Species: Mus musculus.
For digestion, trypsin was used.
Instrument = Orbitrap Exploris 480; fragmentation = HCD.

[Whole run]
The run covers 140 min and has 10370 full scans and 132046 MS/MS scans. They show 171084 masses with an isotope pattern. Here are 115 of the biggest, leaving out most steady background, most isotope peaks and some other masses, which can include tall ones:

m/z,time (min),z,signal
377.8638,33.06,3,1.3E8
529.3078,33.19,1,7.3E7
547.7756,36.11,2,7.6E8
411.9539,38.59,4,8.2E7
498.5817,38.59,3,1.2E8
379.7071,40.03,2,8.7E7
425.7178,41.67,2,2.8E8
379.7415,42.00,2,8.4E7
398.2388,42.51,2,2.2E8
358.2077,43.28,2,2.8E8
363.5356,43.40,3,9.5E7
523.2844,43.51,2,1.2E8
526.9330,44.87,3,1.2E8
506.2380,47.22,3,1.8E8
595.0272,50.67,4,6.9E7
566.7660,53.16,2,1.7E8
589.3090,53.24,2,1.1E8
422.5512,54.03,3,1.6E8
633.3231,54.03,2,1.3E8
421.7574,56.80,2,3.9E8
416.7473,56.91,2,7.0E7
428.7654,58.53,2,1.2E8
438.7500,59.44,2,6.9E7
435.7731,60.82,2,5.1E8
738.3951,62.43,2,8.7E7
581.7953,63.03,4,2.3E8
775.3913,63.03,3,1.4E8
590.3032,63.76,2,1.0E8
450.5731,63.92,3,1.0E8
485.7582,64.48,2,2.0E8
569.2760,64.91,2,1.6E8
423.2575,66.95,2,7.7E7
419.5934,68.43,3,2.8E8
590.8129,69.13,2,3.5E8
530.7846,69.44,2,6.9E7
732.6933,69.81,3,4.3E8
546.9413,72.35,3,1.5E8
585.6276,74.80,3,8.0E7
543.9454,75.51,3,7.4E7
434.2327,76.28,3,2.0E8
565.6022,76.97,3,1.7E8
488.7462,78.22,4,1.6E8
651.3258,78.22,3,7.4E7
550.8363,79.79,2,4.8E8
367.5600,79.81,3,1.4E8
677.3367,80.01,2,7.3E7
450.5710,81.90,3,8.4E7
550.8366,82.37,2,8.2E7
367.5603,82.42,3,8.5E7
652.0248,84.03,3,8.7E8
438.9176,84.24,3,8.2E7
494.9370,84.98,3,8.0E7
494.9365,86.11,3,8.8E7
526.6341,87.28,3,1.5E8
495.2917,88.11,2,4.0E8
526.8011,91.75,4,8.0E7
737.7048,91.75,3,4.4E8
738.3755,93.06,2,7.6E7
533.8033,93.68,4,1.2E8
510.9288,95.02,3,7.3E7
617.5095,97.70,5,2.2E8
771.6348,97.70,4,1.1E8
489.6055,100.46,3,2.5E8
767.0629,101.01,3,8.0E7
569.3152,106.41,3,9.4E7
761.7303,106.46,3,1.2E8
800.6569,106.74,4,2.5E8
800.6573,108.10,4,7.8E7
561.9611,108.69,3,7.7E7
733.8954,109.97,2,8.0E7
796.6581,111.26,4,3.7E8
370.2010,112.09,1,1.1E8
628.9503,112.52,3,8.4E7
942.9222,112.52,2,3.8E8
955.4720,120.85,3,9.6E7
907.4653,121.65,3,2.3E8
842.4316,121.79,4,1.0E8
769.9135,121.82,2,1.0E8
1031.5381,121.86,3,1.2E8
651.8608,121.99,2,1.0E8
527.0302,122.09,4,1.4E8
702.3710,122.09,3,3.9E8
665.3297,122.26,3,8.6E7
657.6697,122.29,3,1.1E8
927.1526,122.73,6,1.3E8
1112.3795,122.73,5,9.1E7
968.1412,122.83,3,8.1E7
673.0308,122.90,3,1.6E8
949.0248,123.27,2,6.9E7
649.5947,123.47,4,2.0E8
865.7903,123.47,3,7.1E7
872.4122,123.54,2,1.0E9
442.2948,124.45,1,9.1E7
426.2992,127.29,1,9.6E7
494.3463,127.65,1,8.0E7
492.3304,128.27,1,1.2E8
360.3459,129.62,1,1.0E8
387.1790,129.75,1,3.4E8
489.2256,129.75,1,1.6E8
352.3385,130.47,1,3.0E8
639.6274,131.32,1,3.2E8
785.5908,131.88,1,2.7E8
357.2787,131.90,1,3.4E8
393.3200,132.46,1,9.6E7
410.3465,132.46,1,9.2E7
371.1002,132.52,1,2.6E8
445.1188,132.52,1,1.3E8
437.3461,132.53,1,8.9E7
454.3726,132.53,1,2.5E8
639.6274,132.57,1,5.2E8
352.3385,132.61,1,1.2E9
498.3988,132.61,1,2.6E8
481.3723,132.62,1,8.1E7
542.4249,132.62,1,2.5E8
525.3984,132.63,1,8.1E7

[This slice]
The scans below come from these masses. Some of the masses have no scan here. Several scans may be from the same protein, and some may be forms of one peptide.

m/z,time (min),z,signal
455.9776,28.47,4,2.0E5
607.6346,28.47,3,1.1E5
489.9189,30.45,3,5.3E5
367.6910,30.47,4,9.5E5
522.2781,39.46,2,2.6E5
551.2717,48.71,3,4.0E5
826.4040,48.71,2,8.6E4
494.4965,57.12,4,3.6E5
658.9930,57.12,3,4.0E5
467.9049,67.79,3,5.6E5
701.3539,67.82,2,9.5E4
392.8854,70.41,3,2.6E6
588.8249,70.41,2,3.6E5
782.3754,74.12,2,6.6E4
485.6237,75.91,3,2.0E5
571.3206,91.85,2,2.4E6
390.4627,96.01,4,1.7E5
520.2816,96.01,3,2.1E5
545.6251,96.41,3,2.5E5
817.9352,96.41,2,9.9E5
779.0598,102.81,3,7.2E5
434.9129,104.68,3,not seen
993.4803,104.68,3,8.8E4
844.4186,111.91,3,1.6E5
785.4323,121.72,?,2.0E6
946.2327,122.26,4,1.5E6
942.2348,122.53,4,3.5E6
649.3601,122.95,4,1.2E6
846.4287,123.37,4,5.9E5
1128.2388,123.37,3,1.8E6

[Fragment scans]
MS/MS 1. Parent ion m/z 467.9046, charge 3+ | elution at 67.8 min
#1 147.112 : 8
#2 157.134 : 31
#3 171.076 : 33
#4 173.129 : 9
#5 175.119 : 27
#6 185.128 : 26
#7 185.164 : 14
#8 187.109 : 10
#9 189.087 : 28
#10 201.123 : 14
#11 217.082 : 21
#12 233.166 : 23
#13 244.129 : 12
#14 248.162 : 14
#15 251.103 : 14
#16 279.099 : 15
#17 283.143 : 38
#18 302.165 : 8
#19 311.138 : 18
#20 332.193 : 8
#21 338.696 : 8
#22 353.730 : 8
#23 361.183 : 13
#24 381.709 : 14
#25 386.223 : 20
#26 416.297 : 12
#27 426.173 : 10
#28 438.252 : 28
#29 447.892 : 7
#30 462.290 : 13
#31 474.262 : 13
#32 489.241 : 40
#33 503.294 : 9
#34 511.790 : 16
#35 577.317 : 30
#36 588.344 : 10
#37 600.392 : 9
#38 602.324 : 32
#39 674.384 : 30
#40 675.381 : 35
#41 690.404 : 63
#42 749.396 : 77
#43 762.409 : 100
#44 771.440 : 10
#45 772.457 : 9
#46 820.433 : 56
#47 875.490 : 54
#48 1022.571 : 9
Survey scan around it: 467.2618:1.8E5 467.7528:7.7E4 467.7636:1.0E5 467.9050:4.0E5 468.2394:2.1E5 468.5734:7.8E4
Best hit: TDYFLSSGDKIR, probability 99%
Protein: Phytanoyl-CoA dioxygenase domain-containing protein 1 (Phyhd1, Q9DB26)
Ion assignments: 762.409 y_7; 875.490 y_8; 675.381 y_6; 189.087 a_2; 438.252 y_8^2+; 175.119 y_1; 217.082 b_2; 511.790 y_9^2+; 381.709 y_7^2+; 416.297 y_3; 588.344 y_5; 1022.571 y_9

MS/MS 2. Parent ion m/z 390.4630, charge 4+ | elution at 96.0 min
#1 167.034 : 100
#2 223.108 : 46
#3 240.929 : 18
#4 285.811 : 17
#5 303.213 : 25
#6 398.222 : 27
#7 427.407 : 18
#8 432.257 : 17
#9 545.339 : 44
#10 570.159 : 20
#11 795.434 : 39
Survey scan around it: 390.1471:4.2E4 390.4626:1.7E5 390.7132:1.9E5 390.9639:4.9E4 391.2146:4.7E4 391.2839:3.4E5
Best hit: YMKDLISYLEKR, probability 90%
Protein: Rho GTPase-activating protein 45 (Arhgap45, Q3TBD2)
Ion assignments: 545.339 y_4; 795.434 y_6; 398.222 y_6^2+; 303.213 y_2; 432.257 y_3

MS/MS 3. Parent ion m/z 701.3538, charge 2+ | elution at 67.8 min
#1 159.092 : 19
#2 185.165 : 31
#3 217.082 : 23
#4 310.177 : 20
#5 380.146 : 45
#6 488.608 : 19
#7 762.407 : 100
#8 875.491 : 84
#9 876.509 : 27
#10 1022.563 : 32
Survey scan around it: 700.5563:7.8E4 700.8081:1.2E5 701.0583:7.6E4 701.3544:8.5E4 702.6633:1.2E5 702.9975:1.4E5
Same neutral mass as scan 1, in a different charge state and at about the same time. The peaks in common include scan 1's b_2, y_7, y_8 and y_9.
Best hit: TDYFLSSGDKIR, probability 90%
Protein: Phytanoyl-CoA dioxygenase domain-containing protein 1 (Phyhd1, Q9DB26)
Ion assignments: 762.407 y_7; 875.491 y_8; 380.146 b_3; 1022.563 y_9; 217.082 b_2

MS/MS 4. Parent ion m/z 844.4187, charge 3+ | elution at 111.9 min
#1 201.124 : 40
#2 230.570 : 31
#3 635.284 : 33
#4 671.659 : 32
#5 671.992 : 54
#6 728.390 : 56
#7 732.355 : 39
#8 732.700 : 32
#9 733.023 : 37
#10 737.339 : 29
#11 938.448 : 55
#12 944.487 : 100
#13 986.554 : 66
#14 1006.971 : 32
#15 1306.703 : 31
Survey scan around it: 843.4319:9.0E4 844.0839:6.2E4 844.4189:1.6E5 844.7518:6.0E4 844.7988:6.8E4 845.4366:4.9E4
Best hit: unidentified

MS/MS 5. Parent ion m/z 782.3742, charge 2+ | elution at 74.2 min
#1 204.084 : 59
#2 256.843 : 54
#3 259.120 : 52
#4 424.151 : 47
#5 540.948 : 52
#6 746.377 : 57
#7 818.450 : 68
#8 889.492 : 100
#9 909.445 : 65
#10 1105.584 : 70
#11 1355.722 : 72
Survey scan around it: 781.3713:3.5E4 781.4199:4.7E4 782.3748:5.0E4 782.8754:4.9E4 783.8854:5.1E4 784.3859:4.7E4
Best hit: QGGSESEAATLAMVGR, probability 60%
Protein: Rho GTPase-activating protein 45 (Arhgap45, Q3TBD2), if the peptide is right
Ion assignments: 889.492 y_9; 1105.584 y_11; 818.450 y_8

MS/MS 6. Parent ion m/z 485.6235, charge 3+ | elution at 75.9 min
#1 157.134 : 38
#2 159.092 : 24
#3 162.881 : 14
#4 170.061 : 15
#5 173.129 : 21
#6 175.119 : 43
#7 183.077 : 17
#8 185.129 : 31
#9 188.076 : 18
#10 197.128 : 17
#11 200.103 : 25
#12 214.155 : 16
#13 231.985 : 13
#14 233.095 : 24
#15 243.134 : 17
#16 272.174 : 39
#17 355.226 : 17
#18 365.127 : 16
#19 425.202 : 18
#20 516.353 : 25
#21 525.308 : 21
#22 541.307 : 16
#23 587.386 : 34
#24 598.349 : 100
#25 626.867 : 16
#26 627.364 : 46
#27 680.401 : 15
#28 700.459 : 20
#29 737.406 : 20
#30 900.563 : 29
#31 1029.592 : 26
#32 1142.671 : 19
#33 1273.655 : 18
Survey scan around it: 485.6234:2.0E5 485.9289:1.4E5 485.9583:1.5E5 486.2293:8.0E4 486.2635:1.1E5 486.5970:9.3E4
Best hit: IAQLEAELALQKK, probability 99%
Protein: Pre-mRNA-splicing regulator WTAP (Wtap, Q9ER69)
Ion assignments: 627.364 y_11-17^2+; 157.134 a_2; 587.386 y_5; 185.129 b_2; 900.563 y_8; 1029.592 y_9; 516.353 y_4; 700.459 y_6; 1142.671 y_10; 626.867 y_11-18^2+

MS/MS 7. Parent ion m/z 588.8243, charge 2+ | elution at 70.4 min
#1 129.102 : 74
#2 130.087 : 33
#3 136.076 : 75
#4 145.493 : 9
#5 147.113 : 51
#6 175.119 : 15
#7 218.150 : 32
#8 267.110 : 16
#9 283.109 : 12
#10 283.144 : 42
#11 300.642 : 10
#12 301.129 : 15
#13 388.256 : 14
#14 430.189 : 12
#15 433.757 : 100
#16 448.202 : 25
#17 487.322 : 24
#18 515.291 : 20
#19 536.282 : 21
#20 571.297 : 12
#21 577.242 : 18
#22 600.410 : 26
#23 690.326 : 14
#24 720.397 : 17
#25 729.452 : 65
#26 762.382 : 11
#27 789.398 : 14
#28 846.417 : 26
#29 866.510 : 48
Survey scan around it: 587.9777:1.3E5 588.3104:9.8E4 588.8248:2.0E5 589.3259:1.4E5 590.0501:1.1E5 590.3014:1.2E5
Best hit: FYHELVGLAK, probability 99%
Protein: Rho GTPase-activating protein 45 (Arhgap45, Q3TBD2)
Ion assignments: 433.757 y_8^2+; 136.076 immonium Y; 129.102 y_1-18; 729.452 y_7; 147.113 y_1; 866.510 y_8; 283.144 a_2; 130.087 y_1-17; 218.150 y_2; 600.410 y_6; 846.417 b_7; 448.202 b_3; 487.322 y_5; 515.291 y_9^2+; 577.242 b_4; 267.110 int HE; 301.129 int YH; 690.326 b_5; 388.256 y_4; 789.398 b_6; 430.189 b_3-18

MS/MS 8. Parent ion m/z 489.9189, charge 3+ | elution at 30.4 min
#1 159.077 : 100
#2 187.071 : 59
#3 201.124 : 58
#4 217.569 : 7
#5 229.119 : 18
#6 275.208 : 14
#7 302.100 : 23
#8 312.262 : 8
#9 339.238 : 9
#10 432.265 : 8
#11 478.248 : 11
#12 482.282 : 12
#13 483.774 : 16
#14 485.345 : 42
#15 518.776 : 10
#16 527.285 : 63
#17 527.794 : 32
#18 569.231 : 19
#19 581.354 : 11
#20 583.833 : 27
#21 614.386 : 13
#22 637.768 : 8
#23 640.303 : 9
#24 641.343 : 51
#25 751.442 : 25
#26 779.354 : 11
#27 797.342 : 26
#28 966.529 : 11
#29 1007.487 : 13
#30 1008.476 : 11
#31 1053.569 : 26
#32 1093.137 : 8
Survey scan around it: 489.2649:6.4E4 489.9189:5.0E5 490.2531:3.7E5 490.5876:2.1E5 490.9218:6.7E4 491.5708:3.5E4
Best hit: GEDLSSQHEPLKK, probability 99%
Protein: Solute carrier organic anion transporter family member 2B1 (Slco2b1, Q8BXB6)
Ion assignments: 159.077 a_2; 527.285 y_9^2+; 187.071 b_2; 201.124 int LS; 641.343 y_11^2+; 485.345 y_4; 583.833 y_10^2+; 1053.569 y_9; 751.442 y_6; 302.100 b_3; 229.119 int DL; 483.774 y_8^2+; 275.208 y_2; 614.386 y_5; 966.529 y_8; 518.776 y_9-17^2+; 339.238 int PLK

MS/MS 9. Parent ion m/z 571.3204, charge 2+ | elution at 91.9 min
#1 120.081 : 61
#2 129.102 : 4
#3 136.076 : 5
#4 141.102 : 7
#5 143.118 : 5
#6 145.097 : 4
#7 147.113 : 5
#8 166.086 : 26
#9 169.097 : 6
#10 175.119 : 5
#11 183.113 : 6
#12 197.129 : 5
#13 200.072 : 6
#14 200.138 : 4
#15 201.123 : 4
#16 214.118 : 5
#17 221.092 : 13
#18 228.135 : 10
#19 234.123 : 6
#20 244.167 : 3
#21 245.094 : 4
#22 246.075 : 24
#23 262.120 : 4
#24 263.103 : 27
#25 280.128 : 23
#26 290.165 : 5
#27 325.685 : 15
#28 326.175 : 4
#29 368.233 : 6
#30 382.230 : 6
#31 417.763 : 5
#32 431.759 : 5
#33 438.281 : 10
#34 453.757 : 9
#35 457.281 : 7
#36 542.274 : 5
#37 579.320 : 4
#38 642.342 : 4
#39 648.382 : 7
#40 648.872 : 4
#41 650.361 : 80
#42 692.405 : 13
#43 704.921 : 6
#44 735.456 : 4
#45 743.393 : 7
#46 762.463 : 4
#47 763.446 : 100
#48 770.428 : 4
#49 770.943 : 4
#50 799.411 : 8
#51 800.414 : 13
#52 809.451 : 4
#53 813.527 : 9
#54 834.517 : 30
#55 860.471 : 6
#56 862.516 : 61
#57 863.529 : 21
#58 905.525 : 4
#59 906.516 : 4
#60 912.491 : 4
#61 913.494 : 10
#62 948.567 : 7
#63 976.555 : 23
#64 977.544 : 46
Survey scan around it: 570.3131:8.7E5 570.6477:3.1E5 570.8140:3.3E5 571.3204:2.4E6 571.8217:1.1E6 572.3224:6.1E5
Best hit: unassigned

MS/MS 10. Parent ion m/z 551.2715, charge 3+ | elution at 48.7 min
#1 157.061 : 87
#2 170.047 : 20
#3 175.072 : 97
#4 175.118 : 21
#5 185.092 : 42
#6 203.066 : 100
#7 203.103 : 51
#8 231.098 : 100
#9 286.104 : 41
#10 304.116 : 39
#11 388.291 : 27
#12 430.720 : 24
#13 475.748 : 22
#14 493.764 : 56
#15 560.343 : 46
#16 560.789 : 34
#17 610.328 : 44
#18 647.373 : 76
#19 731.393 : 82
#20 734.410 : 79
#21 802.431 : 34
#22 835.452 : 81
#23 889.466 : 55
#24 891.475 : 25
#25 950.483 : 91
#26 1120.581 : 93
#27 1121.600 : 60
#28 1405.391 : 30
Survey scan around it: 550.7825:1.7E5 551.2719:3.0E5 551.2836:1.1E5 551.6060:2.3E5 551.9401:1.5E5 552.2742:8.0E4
Best hit: SDTEVGLDTSSGDLKK, probability 99%
Protein: Rho GTPase-activating protein 45 (Arhgap45, Q3TBD2)
Ion assignments: 203.066 b_2; 231.098 int TE; 175.072 a_2; 1120.581 y_11; 950.483 y_9; 835.452 y_8; 734.410 y_7; 647.373 y_6; 203.103 int TE-28; 560.343 y_5; 610.328 y_12^2+; 286.104 b_3-18; 304.116 b_3; 560.789 y_11^2+; 388.291 y_3; 475.748 y_9^2+

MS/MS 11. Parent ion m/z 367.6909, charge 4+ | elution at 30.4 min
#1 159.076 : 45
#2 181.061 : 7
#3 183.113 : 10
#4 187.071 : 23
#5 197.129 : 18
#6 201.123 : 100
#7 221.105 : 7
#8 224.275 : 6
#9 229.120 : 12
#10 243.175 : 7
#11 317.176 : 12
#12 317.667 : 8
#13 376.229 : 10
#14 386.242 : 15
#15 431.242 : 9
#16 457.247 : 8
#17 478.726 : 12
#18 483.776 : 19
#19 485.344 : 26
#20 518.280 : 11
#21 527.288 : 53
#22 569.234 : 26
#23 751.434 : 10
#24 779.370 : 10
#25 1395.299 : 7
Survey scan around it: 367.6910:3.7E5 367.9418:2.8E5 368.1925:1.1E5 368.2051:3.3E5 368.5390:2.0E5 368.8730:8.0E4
The same neutral mass as scan 8, in a different charge state and at about the same time. Shared peaks include that scan's b_2, y_4, y_6, y_8^2+ and y_9^2+.
Best hit: GEDLSSQHEPLKK, probability 90%
Protein: Solute carrier organic anion transporter family member 2B1 (Slco2b1, Q8BXB6)
Ion assignments: 201.123 int LS; 527.288 y_9^2+; 159.076 a_2; 485.344 y_4; 187.071 b_2; 483.776 y_8^2+; 518.280 y_9-18^2+; 183.113 int LS-18; 751.434 y_6; 376.229 y_6^2+; 243.175 y_4^2+

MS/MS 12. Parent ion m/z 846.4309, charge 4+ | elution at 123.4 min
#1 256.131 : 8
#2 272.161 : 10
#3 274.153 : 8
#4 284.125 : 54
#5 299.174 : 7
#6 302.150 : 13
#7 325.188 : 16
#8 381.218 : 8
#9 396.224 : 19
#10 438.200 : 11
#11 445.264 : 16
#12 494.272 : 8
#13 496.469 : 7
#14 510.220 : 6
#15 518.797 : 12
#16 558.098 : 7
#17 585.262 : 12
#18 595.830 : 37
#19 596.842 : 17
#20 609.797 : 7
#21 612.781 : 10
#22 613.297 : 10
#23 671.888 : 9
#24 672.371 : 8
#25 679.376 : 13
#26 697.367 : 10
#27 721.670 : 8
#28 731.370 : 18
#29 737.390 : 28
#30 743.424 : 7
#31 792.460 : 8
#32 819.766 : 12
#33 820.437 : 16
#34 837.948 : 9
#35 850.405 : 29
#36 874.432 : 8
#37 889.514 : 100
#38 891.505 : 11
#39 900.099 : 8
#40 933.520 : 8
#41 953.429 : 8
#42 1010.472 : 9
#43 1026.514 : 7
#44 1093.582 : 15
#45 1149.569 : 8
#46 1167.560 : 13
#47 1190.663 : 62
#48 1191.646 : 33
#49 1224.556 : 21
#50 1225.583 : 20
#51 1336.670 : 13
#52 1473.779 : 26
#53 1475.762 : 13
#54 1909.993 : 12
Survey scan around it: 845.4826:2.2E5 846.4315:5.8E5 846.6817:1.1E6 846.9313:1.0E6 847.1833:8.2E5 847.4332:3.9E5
Best hit: SQGEKEMYTLGITNFPIPGEPGFPLNAIYAK, probability 90%
Protein: Actin-related protein 2/3 complex subunit 3 (Arpc3, Q9JM76)
Ion assignments: 889.514 y_8; 1190.663 y_11; 284.125 int PGE; 595.830 y_11^2+; 850.405 b_15^2+; 737.390 y_14^2+; 1473.779 y_14; 1224.556 b_11; 396.224 int PLNA; 445.264 y_8^2+; 325.188 int PLN; 302.150 int PGF; 679.376 y_6; 585.262 int PGEPGF; 518.797 y_9^2+; 438.200 int PGEPG; 612.781 b_11^2+; 272.161 int TLG; 381.218 y_3; 672.371 int PLNAIY; 792.460 y_7; 299.174 int LNA

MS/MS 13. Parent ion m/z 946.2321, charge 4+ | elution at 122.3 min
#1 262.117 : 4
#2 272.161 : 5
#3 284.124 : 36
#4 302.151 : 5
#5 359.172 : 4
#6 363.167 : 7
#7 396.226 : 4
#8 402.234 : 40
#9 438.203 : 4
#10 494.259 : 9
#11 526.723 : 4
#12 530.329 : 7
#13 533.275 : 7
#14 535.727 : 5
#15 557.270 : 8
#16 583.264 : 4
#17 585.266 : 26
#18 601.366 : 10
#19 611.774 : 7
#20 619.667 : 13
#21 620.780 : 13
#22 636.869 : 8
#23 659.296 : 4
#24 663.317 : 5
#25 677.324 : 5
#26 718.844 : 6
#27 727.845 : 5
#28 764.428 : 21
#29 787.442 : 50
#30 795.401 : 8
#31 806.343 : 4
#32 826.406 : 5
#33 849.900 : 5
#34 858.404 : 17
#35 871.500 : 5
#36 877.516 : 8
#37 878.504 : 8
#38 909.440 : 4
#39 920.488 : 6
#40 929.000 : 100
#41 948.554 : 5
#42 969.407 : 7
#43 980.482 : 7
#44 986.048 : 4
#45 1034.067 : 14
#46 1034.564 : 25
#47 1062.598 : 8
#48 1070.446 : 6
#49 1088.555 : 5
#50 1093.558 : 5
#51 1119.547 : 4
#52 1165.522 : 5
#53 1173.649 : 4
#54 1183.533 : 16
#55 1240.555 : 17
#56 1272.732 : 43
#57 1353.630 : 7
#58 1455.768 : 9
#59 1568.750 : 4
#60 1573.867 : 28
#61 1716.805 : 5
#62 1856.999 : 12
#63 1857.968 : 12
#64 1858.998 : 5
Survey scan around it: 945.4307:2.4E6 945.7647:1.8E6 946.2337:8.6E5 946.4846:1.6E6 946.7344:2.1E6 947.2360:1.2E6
Best hit: SQGEKEM[+15.9949]YTLGITNFPIPGEPGFPLNAIYAKPASK, probability 99%
Protein: Actin-related protein 2/3 complex subunit 3 (Arpc3, Q9JM76)
Ion assignments: 929.000 y_18^2+; 787.442 y_15^2+; 1272.732 y_12; 402.234 y_4; 284.124 int PGE; 1573.867 y_15; 585.266 int PGEPGF; 1034.564 y_20^2+ isotope; 764.428 y_7; 858.404 b_15^2+; 1240.555 b_11; 1183.533 b_10; 1034.067 y_20^2+; 619.667 y_18^3+; 620.780 b_11^2+; 1856.999 y_18; 601.366 y_6; 494.259 int PIPGE; 877.516 y_8; 636.869 y_12^2+; 1062.598 y_10; 530.329 y_5; 969.407 b_8; 611.774 b_11-18^2+; 1353.630 b_12; 363.167 int TNF; 1070.446 b_9; 920.488 y_18-17^2+; 718.844 b_13-18^2+; 727.845 b_13^2+; 272.161 int TLG; 677.324 b_12^2+; 535.727 b_9^2+; 948.554 y_9; 1165.522 b_10-18; 302.151 int PGF; 849.900 b_15-17^2+; 526.723 b_9-18^2+; 359.172 int NFP; 806.343 b_7; 583.264 b_10-18^2+; 659.296 b_6; 396.226 int PLNA; 262.117 int NF

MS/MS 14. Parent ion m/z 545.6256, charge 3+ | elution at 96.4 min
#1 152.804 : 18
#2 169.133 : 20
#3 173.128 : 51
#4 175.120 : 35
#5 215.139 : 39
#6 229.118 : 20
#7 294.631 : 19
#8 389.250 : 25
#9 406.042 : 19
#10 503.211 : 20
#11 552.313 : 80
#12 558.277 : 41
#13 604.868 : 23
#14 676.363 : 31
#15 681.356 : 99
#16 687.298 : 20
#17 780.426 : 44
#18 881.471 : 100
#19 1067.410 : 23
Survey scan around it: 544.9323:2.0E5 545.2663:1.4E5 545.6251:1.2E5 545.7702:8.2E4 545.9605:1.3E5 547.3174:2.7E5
Best hit: LTVEDPVTVEYITR, probability 99%
Protein: Proteasome subunit alpha type-7 (Psma7, Q9Z2U0) (or a close relative)
Ion assignments: 881.471 y_7; 681.356 y_5; 552.313 y_4; 780.426 y_6; 558.277 b_5; 215.139 b_2; 175.120 y_1; 389.250 y_3; 229.118 int VE

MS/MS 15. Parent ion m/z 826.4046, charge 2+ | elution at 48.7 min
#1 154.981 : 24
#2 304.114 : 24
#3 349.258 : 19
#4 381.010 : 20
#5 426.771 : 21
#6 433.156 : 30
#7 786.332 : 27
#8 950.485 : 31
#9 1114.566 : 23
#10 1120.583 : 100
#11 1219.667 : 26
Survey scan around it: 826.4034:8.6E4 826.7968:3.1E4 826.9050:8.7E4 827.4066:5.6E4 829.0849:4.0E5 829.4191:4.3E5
The same neutral mass as scan 10, at another charge and at about the same time. Recurring here: that scan's b_3, y_9 and y_11.
Best hit: SDTEVGLDTSSGDLKK, probability 90%
Protein: Rho GTPase-activating protein 45 (Arhgap45, Q3TBD2)
Ion assignments: 1120.583 y_11; 950.485 y_9; 433.156 b_4; 1219.667 y_12; 304.114 b_3

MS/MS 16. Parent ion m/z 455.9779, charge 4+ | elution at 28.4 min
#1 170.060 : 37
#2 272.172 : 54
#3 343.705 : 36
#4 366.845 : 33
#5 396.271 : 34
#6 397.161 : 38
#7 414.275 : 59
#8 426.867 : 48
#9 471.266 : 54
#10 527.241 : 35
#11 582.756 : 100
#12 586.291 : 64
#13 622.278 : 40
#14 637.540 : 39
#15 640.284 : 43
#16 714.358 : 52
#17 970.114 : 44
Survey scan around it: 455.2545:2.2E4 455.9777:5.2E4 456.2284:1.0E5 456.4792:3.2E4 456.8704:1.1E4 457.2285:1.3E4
Best hit: KVSVEPQDSHQDAQPR, probability 90%
Protein: Solute carrier organic anion transporter family member 2B1 (Slco2b1, Q8BXB6)
Ion assignments: 582.756 y_10-17^2+; 586.291 y_5; 414.275 b_4; 471.266 y_4; 272.172 y_2; 714.358 y_6; 426.867 y_11^3+; 527.241 y_9^2+

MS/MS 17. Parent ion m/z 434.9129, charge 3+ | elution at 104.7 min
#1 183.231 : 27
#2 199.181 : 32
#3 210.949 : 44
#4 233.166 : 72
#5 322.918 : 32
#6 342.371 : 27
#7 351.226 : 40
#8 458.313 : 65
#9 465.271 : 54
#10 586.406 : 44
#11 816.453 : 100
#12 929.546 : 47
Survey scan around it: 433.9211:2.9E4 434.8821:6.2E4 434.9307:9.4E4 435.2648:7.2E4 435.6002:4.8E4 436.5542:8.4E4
Best hit: VHHLALKDDVR, probability 60%
Protein: Protein GPR107 (Gpr107, Q8BUV8), if the peptide is right
Ion assignments: 816.453 y_7; 465.271 y_8^2+; 929.546 y_8

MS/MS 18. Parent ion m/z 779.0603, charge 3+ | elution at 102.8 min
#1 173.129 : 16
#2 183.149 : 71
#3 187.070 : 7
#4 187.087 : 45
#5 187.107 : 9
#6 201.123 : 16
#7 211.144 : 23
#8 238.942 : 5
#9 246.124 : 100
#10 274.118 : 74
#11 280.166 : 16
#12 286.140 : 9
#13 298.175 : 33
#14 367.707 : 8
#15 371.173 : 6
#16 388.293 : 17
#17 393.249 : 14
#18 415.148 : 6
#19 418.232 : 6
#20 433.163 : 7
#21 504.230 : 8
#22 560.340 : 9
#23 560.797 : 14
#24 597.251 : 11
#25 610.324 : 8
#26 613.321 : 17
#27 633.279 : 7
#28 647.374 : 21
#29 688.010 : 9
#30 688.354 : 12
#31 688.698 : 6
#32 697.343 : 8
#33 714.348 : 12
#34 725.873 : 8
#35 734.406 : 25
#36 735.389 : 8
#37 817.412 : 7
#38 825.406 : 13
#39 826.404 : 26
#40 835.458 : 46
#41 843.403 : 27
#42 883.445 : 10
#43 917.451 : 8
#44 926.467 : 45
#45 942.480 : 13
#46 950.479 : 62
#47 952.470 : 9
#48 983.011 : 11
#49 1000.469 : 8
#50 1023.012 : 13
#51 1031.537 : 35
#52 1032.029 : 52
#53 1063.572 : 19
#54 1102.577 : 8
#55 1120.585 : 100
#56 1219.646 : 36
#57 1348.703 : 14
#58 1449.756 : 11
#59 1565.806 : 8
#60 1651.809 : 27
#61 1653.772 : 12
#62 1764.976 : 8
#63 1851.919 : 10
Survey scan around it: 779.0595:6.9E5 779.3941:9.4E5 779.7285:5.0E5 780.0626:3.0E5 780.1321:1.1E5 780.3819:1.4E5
Against scan 15, the neutral mass is about 683.36 Da heavier. The peaks in common include scan 15's y_9, y_11 and y_12.
Best hit: SWPISISDTEVGLDTSSGDLKK, probability 99%
Protein: Rho GTPase-activating protein 45 (Arhgap45, Q3TBD2)
Ion assignments: 246.124 a_2; 1120.585 y_11; 274.118 b_2; 183.149 int PI-28; 950.479 y_9; 835.458 y_8; 926.467 y_18^2+; 1219.646 y_12; 1031.537 y_20^2+; 298.175 int PIS; 1651.809 y_16; 826.404 y_16^2+; 734.406 y_7; 211.144 int PI; 647.374 y_6; 1063.572 y_10; 613.321 int PISISD; 388.293 y_3; 173.129 int IS-28; 201.123 int IS; 280.166 int PIS-18; 560.797 y_11^2+; 1348.703 y_13; 1023.012 y_20-17^2+; 1449.756 y_14; 983.011 y_19^2+; 1851.919 y_18; 560.340 y_5; 286.140 int EVG; 917.451 y_18-18^2+; 1102.577 y_11-18; 367.707 y_7^2+; 610.324 y_12^2+; 817.412 y_16-18^2+; 371.173 b_3; 418.232 y_8^2+

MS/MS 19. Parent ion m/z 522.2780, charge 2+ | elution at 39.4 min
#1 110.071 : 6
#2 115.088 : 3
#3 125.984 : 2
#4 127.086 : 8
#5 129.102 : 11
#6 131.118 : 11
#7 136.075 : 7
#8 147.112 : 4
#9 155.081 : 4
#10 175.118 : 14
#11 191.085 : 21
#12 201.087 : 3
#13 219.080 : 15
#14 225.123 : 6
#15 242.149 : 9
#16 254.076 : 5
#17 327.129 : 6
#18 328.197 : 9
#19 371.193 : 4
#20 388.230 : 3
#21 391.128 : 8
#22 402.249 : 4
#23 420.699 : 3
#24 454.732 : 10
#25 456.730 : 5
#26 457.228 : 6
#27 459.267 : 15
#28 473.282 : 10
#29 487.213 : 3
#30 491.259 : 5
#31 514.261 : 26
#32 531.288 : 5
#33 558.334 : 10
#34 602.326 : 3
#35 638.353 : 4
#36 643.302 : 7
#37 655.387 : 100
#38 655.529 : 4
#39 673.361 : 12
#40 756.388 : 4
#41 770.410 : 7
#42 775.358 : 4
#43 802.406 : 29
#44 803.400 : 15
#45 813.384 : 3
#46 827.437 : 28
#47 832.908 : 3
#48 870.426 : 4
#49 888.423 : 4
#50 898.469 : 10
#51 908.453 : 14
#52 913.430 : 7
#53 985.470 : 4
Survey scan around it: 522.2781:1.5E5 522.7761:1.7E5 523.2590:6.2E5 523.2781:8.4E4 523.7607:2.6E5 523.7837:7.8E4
Best hit: LQEAEANLR, probability 99%
Protein: Rho GTPase-activating protein 45 (Arhgap45, Q3TBD2)
Ion assignments: 802.406 y_7; 175.118 y_1; 673.361 y_6; 473.282 y_4; 242.149 b_2; 913.430 y_8-17; 225.123 b_2-17; 456.730 y_8-18^2+; 371.193 b_3; 402.249 y_3; 602.326 y_5
Further peaks fit a co-eluting peptide: M[+15.9949]AGDPVANVR, charge 2, m/z 523.26; its peaks: 219.080 b_2; 388.230 y_3; 391.128 b_4; 459.267 y_4; 558.334 y_5; 655.387 y_6; 770.410 y_7; 827.437 y_8; 898.469 y_9

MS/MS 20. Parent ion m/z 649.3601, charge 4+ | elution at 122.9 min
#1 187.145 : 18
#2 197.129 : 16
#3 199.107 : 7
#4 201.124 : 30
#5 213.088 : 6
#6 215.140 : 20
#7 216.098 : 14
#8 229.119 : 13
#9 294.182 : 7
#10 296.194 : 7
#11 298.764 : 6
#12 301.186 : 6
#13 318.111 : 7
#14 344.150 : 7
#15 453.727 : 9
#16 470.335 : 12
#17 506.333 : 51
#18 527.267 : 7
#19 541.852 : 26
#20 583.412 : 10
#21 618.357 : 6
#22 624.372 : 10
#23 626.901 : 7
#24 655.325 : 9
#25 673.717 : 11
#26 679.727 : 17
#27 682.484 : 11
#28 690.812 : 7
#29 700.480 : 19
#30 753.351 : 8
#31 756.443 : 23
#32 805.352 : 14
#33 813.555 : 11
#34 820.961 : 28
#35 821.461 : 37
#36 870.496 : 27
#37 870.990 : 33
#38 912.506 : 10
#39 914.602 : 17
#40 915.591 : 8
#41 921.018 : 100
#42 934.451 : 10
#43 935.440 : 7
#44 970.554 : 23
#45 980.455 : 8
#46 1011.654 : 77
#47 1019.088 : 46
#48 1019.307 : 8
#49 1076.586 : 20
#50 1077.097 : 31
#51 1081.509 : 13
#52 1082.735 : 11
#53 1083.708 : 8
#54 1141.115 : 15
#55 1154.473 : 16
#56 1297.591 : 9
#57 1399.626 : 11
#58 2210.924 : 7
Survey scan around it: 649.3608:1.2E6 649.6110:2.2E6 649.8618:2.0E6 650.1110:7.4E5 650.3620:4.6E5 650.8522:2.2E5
Best hit: LTVEDPVTVEYITRYIASLKQR, probability 90%
Protein: Proteasome subunit alpha type-7 (Psma7, Q9Z2U0)
Ion assignments: 921.018 y_15^2+; 1019.088 y_17^2+; 821.461 y_13^2+ isotope; 870.990 y_14^2+ isotope; 1077.097 y_18^2+ isotope; 820.961 y_13^2+; 870.496 y_14^2+; 970.554 y_16^2+; 756.443 y_12^2+; 1076.586 y_18^2+; 215.140 b_2; 187.145 a_2; 679.727 y_17^3+; 197.129 b_2-18; 1141.115 y_19^2+; 912.506 y_15-17^2+; 655.325 b_6; 296.194 b_3-18; 618.357 y_10^2+

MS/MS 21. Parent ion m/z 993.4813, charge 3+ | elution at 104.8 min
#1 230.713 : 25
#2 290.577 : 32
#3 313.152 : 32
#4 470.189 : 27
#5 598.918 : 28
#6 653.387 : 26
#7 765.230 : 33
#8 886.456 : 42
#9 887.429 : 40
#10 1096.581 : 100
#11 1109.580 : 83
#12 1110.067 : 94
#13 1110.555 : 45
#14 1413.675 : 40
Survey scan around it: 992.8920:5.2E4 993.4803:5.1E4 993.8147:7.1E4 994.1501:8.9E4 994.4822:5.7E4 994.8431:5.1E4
Best hit: TTQWEDPRTQGLPNEEPLPEGWEIR, probability 60%
Protein: NEDD4-like E3 ubiquitin-protein ligase WWP1 (Wwp1, Q8BZZ3), if the peptide is right
Ion assignments: 1096.581 y_9; 1109.580 y_19^2+; 886.456 y_7; 1413.675 b_12; 313.152 b_3-18; 470.189 int PNEE

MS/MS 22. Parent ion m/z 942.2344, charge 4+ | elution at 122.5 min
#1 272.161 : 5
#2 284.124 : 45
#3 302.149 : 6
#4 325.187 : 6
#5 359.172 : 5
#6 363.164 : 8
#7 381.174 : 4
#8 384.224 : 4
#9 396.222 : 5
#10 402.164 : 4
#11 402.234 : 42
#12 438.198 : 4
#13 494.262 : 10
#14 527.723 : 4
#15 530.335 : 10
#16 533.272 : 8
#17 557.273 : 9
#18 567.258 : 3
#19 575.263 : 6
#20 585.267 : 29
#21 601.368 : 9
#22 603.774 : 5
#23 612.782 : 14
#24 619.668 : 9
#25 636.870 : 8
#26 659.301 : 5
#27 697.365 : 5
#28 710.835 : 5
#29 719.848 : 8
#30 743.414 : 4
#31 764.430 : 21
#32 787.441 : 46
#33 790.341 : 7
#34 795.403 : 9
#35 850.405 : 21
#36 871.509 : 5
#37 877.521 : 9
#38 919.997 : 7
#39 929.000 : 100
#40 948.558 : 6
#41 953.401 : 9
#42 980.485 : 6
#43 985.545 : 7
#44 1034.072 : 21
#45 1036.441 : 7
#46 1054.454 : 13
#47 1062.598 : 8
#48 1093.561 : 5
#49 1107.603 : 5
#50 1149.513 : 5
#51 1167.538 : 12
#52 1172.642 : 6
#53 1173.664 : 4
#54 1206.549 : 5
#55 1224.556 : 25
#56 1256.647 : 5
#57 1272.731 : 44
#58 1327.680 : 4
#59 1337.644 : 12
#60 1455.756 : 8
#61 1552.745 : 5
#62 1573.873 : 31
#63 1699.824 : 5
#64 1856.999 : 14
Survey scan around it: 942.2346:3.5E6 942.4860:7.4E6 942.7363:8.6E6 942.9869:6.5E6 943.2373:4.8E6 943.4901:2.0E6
Compared with scan 13, the neutral mass is about 15.99 Da lighter. Recurring here: scan 13's y_12, y_12^2+, y_15, y_15^2+, y_18, y_18^2+, y_18^3+ and y_20^2+. Moved by the same mass, divided by the ion's charge: that scan's b_7 to 790.341, b_8 to 953.401, b_9 to 1054.454, b_9^2+ to 527.723, b_10 to 1167.538.
Best hit: SQGEKEMYTLGITNFPIPGEPGFPLNAIYAKPASK, probability 99%
Protein: Actin-related protein 2/3 complex subunit 3 (Arpc3, Q9JM76)
Ion assignments: 929.000 y_18^2+; 787.441 y_15^2+; 284.124 int PGE; 1272.731 y_12; 402.234 y_4; 1573.873 y_15; 585.267 int PGEPGF; 1224.556 b_11; 1034.072 y_20^2+; 850.405 b_15^2+; 764.430 y_7; 612.782 b_11^2+; 1856.999 y_18; 1054.454 b_9; 1167.538 b_10; 1337.644 b_12; 530.335 y_5; 494.262 int PIPGE; 619.668 y_18^3+; 877.521 y_8; 953.401 b_8; 601.368 y_6; 636.870 y_12^2+; 1062.598 y_10; 719.848 b_13^2+; 363.164 int TNF; 790.341 b_7; 1036.441 b_9-18; 919.997 y_18-18^2+; 985.545 y_19^2+; 302.149 int PGF; 948.558 y_9; 575.263 b_10-18^2+; 325.187 int PLN; 1699.824 b_15; 272.161 int TLG; 659.301 b_6; 1206.549 b_11-18; 710.835 b_13-18^2+; 1149.513 b_10-18; 1107.603 y_21^2+; 1552.745 b_14; 603.774 b_11-18^2+; 396.222 int PLNA; 359.172 int NFP; 438.198 int PGEPG; 527.723 b_9^2+; 402.164 b_4; 384.224 y_4-18

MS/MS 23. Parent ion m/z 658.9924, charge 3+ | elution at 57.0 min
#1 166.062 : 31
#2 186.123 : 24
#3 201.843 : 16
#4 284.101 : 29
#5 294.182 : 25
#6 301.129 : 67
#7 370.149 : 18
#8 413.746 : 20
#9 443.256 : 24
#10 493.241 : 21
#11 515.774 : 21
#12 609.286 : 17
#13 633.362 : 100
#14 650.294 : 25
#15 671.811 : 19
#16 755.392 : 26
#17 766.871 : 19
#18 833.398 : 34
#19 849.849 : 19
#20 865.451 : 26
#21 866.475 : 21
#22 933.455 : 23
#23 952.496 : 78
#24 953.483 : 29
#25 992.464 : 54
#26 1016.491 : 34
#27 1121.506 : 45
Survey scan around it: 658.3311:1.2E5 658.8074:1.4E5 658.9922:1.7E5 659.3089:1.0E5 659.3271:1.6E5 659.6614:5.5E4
Best hit: KEGKPTNVEEDDPELFK, probability 90%
Protein: DnaJ homolog subfamily C member 8 (Dnajc8, Q6NZB0)
Ion assignments: 633.362 y_5; 992.464 y_8; 1121.506 y_9; 294.182 y_2; 443.256 b_4; 671.811 b_12^2+; 766.871 y_13^2+

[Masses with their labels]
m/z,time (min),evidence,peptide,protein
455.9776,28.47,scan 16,KVSVEPQDSHQDAQPR,Slco2b1
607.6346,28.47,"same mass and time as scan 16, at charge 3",KVSVEPQDSHQDAQPR,Slco2b1
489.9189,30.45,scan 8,GEDLSSQHEPLKK,Slco2b1
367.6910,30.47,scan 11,GEDLSSQHEPLKK,Slco2b1
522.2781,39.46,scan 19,LQEAEANLR,Arhgap45
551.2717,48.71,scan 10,SDTEVGLDTSSGDLKK,Arhgap45
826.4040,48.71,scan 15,SDTEVGLDTSSGDLKK,Arhgap45
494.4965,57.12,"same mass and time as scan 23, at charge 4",KEGKPTNVEEDDPELFK,Dnajc8
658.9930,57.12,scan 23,KEGKPTNVEEDDPELFK,Dnajc8
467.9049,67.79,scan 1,TDYFLSSGDKIR,Phyhd1
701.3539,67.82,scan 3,TDYFLSSGDKIR,Phyhd1
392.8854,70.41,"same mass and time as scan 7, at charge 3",FYHELVGLAK,Arhgap45
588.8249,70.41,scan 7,FYHELVGLAK,Arhgap45
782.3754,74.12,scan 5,QGGSESEAATLAMVGR (uncertain),"Arhgap45, if the peptide is right"
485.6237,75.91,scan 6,IAQLEAELALQKK,Wtap
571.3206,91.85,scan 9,unlabelled,-
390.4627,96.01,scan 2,YMKDLISYLEKR,Arhgap45
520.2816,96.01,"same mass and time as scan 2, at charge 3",YMKDLISYLEKR,Arhgap45
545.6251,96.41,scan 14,LTVEDPVTVEYITR,Psma7 (or a close relative)
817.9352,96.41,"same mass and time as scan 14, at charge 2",LTVEDPVTVEYITR,Psma7 (or a close relative)
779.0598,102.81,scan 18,SWPISISDTEVGLDTSSGDLKK,Arhgap45
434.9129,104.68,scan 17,VHHLALKDDVR (uncertain),"Gpr107, if the peptide is right"
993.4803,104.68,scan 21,TTQWEDPRTQGLPNEEPLPEGWEIR (uncertain),"Wwp1, if the peptide is right"
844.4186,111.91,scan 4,unlabelled,-
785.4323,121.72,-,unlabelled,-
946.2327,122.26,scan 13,SQGEKEM[+15.9949]YTLGITNFPIPGEPGFPLNAIYAKPASK,Arpc3
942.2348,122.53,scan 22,SQGEKEMYTLGITNFPIPGEPGFPLNAIYAKPASK,Arpc3
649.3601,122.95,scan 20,LTVEDPVTVEYITRYIASLKQR,Psma7
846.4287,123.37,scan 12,SQGEKEMYTLGITNFPIPGEPGFPLNAIYAK,Arpc3
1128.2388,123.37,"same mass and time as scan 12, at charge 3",SQGEKEMYTLGITNFPIPGEPGFPLNAIYAK,Arpc3

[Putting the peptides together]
- Scans 2, 7, 10, 15, 18 and 19: 5 peptides of Rho GTPase-activating protein 45 (Arhgap45, Q3TBD2). These scans cover residues 294-305, 394-402, 618-639 and 846-855 of its 1116 residues. Scan 5 may belong here too.
- Scans 8, 11 and 16: 2 peptides of Solute carrier organic anion transporter family member 2B1 (Slco2b1, Q8BXB6). These scans cover residues 19-34 and 317-329 of its 683 residues.
- Scans 12, 13 and 22: 2 peptides of Actin-related protein 2/3 complex subunit 3 (Arpc3, Q9JM76). These scans cover residues 89-123 of its 178 residues.
- Scans 14 and 20: 2 peptides of Proteasome subunit alpha type-7 (Psma7, Q9Z2U0). These scans cover residues 96-117 of its 248 residues. 1 of the peptides could also come from a close relative.